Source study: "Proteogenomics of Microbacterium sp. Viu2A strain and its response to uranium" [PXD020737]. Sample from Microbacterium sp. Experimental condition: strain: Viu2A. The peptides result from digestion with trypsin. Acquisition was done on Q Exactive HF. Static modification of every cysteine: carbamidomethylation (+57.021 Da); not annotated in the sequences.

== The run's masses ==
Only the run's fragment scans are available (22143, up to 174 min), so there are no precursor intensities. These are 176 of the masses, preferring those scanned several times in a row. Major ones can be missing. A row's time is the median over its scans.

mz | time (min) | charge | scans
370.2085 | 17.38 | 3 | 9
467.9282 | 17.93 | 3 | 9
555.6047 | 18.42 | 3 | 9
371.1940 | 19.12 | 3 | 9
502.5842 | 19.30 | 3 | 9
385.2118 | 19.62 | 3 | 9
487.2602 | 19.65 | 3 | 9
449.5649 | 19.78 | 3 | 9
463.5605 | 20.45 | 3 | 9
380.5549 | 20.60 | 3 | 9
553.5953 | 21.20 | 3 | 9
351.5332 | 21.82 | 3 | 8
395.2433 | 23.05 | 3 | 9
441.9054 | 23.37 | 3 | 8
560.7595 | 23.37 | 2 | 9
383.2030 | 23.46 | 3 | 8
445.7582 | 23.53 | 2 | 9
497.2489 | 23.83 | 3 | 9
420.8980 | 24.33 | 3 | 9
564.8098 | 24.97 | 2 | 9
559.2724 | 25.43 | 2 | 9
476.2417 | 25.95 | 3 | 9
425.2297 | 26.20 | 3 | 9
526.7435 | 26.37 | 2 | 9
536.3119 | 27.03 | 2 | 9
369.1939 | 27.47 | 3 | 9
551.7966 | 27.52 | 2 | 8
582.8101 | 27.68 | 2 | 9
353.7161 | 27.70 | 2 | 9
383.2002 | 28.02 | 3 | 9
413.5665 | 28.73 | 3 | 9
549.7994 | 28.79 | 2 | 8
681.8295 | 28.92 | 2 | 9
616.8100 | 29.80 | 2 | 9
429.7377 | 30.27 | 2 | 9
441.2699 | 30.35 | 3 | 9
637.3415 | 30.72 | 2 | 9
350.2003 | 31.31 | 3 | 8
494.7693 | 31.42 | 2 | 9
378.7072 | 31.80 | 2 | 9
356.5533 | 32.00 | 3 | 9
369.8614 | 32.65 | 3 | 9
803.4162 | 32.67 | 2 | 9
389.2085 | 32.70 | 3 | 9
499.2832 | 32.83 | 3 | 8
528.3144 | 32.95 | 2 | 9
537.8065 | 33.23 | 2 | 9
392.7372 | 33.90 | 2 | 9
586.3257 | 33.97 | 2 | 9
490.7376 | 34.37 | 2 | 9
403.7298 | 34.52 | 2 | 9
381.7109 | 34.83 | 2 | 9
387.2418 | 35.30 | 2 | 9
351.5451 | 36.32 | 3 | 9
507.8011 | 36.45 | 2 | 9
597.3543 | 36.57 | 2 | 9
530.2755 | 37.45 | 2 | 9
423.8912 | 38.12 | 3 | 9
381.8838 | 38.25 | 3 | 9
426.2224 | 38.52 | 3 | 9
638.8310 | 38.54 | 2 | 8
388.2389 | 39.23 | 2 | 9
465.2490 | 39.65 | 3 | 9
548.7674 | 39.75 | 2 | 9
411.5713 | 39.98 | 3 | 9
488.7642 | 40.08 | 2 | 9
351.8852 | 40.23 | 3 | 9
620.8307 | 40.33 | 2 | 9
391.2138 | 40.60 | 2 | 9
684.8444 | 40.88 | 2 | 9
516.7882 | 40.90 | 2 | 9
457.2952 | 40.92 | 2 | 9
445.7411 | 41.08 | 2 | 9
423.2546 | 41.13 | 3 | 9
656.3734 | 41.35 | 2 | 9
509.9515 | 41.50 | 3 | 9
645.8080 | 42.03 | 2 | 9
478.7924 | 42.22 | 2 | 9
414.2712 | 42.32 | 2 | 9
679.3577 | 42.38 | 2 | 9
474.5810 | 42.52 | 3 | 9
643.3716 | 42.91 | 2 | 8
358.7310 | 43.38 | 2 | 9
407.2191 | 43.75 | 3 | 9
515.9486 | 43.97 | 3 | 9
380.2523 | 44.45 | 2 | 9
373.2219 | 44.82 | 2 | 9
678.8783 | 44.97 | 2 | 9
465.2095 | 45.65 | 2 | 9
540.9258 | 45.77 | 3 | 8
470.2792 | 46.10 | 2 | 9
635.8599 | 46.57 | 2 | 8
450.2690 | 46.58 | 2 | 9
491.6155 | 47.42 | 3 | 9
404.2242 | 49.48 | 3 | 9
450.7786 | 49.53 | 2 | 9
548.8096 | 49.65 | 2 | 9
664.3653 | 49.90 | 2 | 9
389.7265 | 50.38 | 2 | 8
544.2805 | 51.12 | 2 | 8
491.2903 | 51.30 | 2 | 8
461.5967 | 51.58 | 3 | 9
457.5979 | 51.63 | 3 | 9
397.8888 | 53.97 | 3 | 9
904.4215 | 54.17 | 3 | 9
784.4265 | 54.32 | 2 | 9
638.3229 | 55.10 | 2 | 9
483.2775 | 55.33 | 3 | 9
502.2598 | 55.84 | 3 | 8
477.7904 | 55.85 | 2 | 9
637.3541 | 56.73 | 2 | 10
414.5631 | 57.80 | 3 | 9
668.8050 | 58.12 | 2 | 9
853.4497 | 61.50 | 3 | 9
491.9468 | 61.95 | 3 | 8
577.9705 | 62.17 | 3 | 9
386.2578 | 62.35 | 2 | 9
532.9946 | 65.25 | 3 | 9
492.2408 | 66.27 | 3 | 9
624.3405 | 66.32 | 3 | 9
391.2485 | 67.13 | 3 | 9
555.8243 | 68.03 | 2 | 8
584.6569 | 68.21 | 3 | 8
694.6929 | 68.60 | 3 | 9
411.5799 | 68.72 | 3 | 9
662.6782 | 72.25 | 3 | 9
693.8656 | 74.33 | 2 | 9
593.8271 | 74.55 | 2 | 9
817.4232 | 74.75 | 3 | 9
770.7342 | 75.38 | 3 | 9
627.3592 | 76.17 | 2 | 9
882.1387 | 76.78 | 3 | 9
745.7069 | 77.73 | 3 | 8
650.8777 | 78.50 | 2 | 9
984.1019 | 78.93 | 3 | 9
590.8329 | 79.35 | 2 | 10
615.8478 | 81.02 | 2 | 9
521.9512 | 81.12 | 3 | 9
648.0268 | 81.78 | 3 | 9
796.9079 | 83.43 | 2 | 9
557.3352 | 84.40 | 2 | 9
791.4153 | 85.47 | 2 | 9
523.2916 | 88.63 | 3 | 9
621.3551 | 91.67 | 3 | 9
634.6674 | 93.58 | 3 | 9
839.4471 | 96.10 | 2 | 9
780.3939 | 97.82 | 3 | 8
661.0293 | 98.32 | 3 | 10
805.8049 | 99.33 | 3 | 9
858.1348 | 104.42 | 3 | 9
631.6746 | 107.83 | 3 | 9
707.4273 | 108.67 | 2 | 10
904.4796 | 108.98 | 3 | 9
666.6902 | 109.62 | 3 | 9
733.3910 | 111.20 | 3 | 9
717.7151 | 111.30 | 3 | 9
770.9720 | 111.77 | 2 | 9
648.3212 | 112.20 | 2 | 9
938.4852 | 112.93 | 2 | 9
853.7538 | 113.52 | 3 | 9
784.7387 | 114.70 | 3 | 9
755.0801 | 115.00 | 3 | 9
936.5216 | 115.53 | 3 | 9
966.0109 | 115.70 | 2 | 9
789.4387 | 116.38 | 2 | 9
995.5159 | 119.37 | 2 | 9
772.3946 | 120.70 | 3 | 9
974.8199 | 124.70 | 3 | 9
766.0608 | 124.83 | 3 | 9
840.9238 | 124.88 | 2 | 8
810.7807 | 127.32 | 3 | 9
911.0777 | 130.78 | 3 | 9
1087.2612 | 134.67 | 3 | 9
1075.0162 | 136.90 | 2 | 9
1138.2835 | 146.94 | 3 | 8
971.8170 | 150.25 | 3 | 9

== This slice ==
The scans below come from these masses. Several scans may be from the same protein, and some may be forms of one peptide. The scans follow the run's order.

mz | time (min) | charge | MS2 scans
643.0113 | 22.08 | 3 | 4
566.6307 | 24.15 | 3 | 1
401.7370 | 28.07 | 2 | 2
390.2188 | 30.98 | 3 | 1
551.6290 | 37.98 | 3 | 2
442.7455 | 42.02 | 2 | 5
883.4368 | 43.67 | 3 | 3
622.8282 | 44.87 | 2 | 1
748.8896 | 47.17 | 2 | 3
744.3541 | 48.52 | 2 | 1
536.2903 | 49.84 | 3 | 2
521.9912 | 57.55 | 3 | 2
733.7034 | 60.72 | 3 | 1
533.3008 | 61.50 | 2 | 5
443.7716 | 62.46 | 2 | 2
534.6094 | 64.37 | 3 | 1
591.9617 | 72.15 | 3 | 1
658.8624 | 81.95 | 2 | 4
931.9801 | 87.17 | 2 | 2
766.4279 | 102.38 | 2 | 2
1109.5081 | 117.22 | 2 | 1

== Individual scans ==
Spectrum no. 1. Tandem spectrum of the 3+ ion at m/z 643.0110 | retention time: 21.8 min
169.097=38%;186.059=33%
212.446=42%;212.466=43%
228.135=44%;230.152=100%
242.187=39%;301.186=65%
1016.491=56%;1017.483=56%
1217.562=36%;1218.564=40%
Proposed peptide: TKAPALKSNPQQAGVCTR (toss-up, 60%); other (toss-up, 40%)
Explained peaks:
1016.491  y9
1217.562  y11
230.152  b2
301.186  b3
169.097  internal AP
228.135  internal AGV
242.187  internal LK
1218.564  y11 13C

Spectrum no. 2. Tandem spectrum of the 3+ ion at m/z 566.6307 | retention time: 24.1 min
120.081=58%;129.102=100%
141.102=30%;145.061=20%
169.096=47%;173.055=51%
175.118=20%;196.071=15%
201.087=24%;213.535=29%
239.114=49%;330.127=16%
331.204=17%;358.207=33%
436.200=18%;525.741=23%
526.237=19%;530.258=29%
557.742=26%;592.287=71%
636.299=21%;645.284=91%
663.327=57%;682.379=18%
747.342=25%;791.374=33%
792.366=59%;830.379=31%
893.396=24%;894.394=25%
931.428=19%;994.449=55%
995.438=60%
Proposed peptide: APALKSNPQQAGVCTR (very likely, 90%)
Explained peaks:
175.118  y1
436.200  y3
592.287  y5
663.327  y6
791.374  y7
169.096  b2
682.379  b7
141.102  a2
Further peaks fit a co-eluting peptide: DGSSETKTTFDGDGGPK, charge 3, m/z 566.92; its peaks: b2 173.055, y4 358.207, y6 530.258, y7 645.284, y9 893.396, y10 994.449

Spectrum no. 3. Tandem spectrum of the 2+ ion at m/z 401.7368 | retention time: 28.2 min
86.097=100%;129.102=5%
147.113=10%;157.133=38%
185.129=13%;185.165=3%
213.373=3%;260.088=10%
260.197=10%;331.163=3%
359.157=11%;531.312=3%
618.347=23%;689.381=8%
Proposed peptide: LASGDVIK (near certain, 99%)
Explained peaks:
147.113  y1
260.197  y2
531.312  y5
618.347  y6
689.381  y7
185.129  b2
129.102  y1-H2O
157.133  a2
260.088  internal SGD
359.157  internal SGDV
86.097  L/I immonium

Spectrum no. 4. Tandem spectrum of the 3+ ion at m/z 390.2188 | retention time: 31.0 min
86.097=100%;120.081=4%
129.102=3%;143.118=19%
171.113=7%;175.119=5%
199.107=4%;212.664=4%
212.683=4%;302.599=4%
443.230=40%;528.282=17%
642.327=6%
Proposed peptide: LGIPEAERQR (very likely, 90%)
Explained peaks:
175.119  y1
443.230  y7^2+
528.282  y9^2+
171.113  b2
642.327  y5-NH3
143.118  a2
86.097  L/I immonium

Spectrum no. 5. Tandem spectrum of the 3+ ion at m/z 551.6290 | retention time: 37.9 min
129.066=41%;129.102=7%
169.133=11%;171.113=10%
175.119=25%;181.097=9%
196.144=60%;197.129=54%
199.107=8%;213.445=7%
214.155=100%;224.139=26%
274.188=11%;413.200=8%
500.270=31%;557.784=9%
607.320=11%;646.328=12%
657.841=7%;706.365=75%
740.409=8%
Proposed peptide: QIPTVDTSAPAPGSRR (very likely, 90%)
Explained peaks:
175.119  y1
740.409  y7
500.270  y10^2+
557.784  y11^2+
607.320  y12^2+
657.841  y13^2+
706.365  y14^2+
224.139  b2-H2O
214.155  a2
171.113  internal PT-CO
181.097  internal PT-H2O
199.107  internal PT
413.200  internal PTVD

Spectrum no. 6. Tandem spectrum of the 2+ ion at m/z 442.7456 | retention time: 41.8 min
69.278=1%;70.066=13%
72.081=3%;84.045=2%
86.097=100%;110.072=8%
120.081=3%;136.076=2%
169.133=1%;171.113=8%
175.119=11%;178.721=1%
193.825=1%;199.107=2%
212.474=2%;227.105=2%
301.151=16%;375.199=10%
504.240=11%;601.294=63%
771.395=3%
Against scan 4, the neutral mass is about 284.16 Da lighter. Shared peaks include scan 4's b2 and y1. Shifted by that mass, divided by the ion's charge: that scan's y7^2+ to 301.151 (y5^2+ here).
Proposed peptide: LGIPEAER (near certain, 99%)
Explained peaks:
175.119  y1
375.199  y3
504.240  y4
601.294  y5
301.151  y5^2+
771.395  y7
171.113  b2
199.107  internal PE-CO
227.105  internal PE
70.066  P immonium
84.045  E-H2O immonium
86.097  L/I immonium

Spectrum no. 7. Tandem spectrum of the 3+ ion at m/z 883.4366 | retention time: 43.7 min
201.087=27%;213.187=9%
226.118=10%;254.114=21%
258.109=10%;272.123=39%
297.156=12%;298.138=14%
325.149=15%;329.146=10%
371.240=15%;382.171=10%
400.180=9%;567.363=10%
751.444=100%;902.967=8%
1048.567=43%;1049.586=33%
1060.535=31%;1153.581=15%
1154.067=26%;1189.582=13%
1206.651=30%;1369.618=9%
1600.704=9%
Proposed peptide: EAAAGEGSATPARGTDGTPAEPSPVPVR (very likely, 90%)
Explained peaks:
371.240  y3
567.363  y5
751.444  y7
1048.567  y10
1206.651  y12
1060.535  y22^2+
1153.581  y24^2+
201.087  b2
272.123  b3
400.180  b5
1600.704  b18
254.114  b3-H2O
325.149  b4-H2O
382.171  b5-H2O
258.109  internal AGE
298.138  internal PAE
329.146  internal AAGE

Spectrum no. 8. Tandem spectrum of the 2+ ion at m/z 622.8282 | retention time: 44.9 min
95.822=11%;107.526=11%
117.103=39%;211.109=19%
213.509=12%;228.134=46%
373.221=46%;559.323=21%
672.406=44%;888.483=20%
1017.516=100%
Proposed peptide: VQETDLSVPTR (near certain, 99%)
Explained peaks:
373.221  y3
559.323  y5
672.406  y6
888.483  y8
1017.516  y9
228.134  b2
211.109  b2-NH3

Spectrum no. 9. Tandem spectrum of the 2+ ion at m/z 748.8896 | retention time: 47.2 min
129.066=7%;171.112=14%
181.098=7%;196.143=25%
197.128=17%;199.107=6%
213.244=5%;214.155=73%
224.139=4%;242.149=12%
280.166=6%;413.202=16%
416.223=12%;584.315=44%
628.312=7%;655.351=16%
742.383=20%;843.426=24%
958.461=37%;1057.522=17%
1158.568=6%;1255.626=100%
Proposed peptide: QIPTVDTSAPAPGSR (near certain, 99%)
Explained peaks:
416.223  y4
584.315  y6
655.351  y7
742.383  y8
843.426  y9
958.461  y10
1057.522  y11
1158.568  y12
1255.626  y13
628.312  y13^2+
242.149  b2
224.139  b2-H2O
214.155  a2
171.112  internal PT-CO
181.098  internal PT-H2O
199.107  internal PT
413.202  internal PTVD

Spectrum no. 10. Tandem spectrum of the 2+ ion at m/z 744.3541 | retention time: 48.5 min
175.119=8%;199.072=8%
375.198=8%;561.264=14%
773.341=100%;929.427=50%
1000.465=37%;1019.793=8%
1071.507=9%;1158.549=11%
Proposed peptide: ESLSAAGVPDADAER (near certain, 99%)
Explained peaks:
175.119  y1
375.198  y3
561.264  y5
773.341  y7
929.427  y9
1000.465  y10
1071.507  y11
1158.549  y12
199.072  b2-H2O

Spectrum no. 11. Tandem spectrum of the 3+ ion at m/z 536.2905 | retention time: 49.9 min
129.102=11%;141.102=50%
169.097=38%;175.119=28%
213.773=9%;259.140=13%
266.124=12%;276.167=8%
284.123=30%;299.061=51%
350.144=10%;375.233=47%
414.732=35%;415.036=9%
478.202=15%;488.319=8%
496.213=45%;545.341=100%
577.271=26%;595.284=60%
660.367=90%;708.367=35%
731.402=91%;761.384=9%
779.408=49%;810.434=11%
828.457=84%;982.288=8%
Proposed peptide: ETHQVLAPADGIVTR (near certain, 99%)
Explained peaks:
175.119  y1
276.167  y2
375.233  y3
488.319  y4
545.341  y5
660.367  y6
731.402  y7
828.457  y8
414.732  y8^2+
496.213  b4
595.284  b5
708.367  b6
779.408  b7
259.140  y2-NH3
350.144  b3-H2O
478.202  b4-H2O
577.271  b5-H2O
141.102  internal AP-CO
169.097  internal AP
266.124  internal HQ
284.123  internal PAD

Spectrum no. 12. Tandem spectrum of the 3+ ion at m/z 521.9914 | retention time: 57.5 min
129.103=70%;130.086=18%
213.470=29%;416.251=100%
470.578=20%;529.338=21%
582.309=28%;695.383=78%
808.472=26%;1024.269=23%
Proposed peptide: VDRPNLLVKIPATK (very likely, 90%)
Explained peaks:
416.251  y4
529.338  y5
582.309  b5
695.383  b6
808.472  b7
129.103  y1-H2O
130.086  y1-NH3

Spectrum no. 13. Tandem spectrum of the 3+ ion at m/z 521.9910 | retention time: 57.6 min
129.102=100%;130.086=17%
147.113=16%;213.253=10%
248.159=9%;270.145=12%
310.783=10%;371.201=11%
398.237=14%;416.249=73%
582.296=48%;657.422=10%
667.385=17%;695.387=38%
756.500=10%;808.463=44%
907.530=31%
The same precursor as scan 12 and at about the same time. Recurring here: that scan's b5, b6, b7 and y4.
Proposed peptide: VDRPNLLVKIPATK (near certain, 99%)
Explained peaks:
147.113  y1
248.159  y2
416.249  y4
657.422  y6
756.500  y7
371.201  b3
582.296  b5
695.387  b6
808.463  b7
907.530  b8
129.102  y1-H2O
130.086  y1-NH3
398.237  y4-H2O
667.385  a6
270.145  internal PAT

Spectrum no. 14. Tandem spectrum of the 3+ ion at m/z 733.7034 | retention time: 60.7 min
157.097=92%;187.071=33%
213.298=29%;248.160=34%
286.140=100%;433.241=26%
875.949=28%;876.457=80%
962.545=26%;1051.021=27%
Proposed peptide: VGEYTETDSVRPLGVYGQTK (very likely, 90%)
Explained peaks:
248.160  y2
433.241  y4
875.949  y16^2+
157.097  b2
286.140  b3
187.071  internal GE

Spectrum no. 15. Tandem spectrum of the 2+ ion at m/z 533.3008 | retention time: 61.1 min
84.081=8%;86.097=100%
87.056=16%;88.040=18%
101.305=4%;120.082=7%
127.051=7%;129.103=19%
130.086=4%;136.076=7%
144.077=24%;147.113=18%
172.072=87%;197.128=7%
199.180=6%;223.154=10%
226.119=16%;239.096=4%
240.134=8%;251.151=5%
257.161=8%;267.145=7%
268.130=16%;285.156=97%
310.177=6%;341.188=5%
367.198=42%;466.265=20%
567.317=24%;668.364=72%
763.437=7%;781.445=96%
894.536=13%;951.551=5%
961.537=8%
Proposed peptide: NGLLTTVGYK (near certain, 99%)
Explained peaks:
147.113  y1
310.177  y2
367.198  y3
466.265  y4
567.317  y5
668.364  y6
781.445  y7
894.536  y8
951.551  y9
172.072  b2
285.156  b3
129.103  y1-H2O
130.086  y1-NH3
763.437  y7-H2O
267.145  b3-H2O
268.130  b3-NH3
87.056  a1
144.077  a2
257.161  a3
84.081  K-NH3 immonium
86.097  L/I immonium
136.076  Y immonium

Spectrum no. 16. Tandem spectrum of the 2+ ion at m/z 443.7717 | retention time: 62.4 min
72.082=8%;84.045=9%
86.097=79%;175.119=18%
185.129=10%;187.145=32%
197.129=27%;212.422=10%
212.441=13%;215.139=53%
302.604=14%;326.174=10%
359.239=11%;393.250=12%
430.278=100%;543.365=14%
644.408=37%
Proposed peptide: ELTIALAR (near certain, 99%)
Explained peaks:
175.119  y1
359.239  y3
430.278  y4
543.365  y5
644.408  y6
326.174  b3-H2O
215.139  a2
185.129  internal IA
84.045  E-H2O immonium
86.097  L/I immonium

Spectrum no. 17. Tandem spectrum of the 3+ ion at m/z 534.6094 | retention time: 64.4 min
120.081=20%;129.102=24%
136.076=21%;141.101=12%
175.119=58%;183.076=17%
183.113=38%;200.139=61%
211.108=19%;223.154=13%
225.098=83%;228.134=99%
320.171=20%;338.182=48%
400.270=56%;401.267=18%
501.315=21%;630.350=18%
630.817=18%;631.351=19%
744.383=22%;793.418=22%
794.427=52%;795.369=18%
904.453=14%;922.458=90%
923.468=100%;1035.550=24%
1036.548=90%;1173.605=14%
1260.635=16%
Proposed peptide: no reliable match

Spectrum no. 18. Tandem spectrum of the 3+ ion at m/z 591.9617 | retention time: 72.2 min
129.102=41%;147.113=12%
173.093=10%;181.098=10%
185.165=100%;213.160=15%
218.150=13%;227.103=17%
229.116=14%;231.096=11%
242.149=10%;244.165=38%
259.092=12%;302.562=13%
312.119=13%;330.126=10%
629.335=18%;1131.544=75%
Proposed peptide: IVEEATPEEFFTHPK (very likely, 90%)
Explained peaks:
147.113  y1
244.165  y2
629.335  y5
1131.544  y9
213.160  b2
129.102  y1-H2O
185.165  a2
173.093  internal AT
227.103  internal PE
229.116  internal VE
231.096  internal EE-CO
259.092  internal EE

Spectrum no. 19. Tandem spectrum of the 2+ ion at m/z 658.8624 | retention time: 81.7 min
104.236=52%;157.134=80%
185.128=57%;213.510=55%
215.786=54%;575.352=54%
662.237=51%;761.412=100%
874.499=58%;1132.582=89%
Proposed peptide: IASGNLADLISSR (very likely, 90%)
Explained peaks:
575.352  y5
761.412  y7
874.499  y8
1132.582  y11
185.128  b2
157.134  a2

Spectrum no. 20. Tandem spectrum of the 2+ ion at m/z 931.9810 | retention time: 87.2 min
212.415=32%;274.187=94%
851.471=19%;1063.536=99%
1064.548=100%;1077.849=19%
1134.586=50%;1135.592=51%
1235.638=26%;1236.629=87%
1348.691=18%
Proposed peptide: AVGASELTAPDYVSIDVR (very likely, 90%)
Explained peaks:
274.187  y2
851.471  y7
1063.536  y9
1134.586  y10
1235.638  y11
1348.691  y12
1064.548  y9 13C
1135.592  y10 13C

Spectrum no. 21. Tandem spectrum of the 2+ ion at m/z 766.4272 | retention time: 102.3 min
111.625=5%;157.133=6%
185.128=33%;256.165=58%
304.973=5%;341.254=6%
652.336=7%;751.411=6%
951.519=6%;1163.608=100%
Proposed peptide: LAALPDTVVAYVSGR (very likely, 90%)
Explained peaks:
652.336  y6
751.411  y7
951.519  y9
1163.608  y11
185.128  b2
256.165  b3
157.133  a2

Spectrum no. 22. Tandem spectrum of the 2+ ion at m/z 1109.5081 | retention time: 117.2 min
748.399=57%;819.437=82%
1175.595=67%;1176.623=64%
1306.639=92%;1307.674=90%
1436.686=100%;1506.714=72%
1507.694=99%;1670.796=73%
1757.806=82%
Proposed peptide: ADFGASYAEMEQVASSLSQAR (very likely, 90%)
Explained peaks:
748.399  y7
819.437  y8
1175.595  y11
1306.639  y12
1506.714  y14

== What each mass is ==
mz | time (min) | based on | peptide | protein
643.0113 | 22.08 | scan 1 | TKAPALKSNPQQAGVCTR (uncertain) | rpsL, if the peptide is right
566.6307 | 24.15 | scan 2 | APALKSNPQQAGVCTR | rpsL
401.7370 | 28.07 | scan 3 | LASGDVIK | CarD family transcriptional regulator (A0ACD4B3E5)
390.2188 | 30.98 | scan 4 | LGIPEAERQR | Fe-S cluster assembly protein SufB (A0A4Y4BBX2)
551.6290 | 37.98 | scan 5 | QIPTVDTSAPAPGSRR | mltG
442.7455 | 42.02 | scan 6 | LGIPEAER | Fe-S cluster assembly protein SufB (A0A4Y4BBX2)
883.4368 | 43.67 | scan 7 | EAAAGEGSATPARGTDGTPAEPSPVPVR | mltG
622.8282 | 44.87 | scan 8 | VQETDLSVPTR | S9 family peptidase (A0AAJ5SJN0)
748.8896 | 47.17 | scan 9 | QIPTVDTSAPAPGSR | mltG
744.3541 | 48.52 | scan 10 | ESLSAAGVPDADAER | mltG
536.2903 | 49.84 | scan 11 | ETHQVLAPADGIVTR | Thymidine phosphorylase (A0ACD4B9M8)
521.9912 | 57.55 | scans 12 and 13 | VDRPNLLVKIPATK | tal
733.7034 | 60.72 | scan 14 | VGEYTETDSVRPLGVYGQTK | Bifunctional dTDP-4-dehydrorhamnose 3,5-epimerase family protein/NAD(P)-dependent oxidoreductase (A0ACD4B2H5)
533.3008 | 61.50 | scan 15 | NGLLTTVGYK | glpK
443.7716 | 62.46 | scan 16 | ELTIALAR | Thymidine phosphorylase (A0ACD4B9M8)
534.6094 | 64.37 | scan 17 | not assigned | -
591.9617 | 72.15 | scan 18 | IVEEATPEEFFTHPK | gluA
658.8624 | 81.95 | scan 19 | IASGNLADLISSR | tal
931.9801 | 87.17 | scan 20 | AVGASELTAPDYVSIDVR | Serine/threonine protein phosphatase (A0A4Y4B3U9)
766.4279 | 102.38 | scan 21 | LAALPDTVVAYVSGR | otsB
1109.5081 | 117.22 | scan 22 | ADFGASYAEMEQVASSLSQAR | WXG100 family type VII secretion target (A0AAD3X157)

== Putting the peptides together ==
- Scans 4 and 6: 2 peptides of Fe-S cluster assembly protein SufB (MLI01_27390, A0A4Y4BBX2, Microbacterium maritypicum). These scans cover residues 112-121 of its 472 residues.
- Scans 5, 7, 9 and 10: 4 peptides of Endolytic murein transglycosylase (mltG, A0AAD3X4Y1, Microbacterium maritypicum). These scans cover residues 30-45, 49-76 and 353-367 of its 505 residues.
- Scans 11 and 16: 2 peptides of Thymidine phosphorylase (NMQ05_06255, A0ACD4B9M8, Microbacterium maritypicum). These scans cover residues 283-290 and 336-350 of its 437 residues.
- Scans 12, 13 and 19: 2 peptides of Transaldolase (tal, A0ACD4BAX5, Microbacterium maritypicum). These scans cover residues 25-37 and 134-147 of its 370 residues.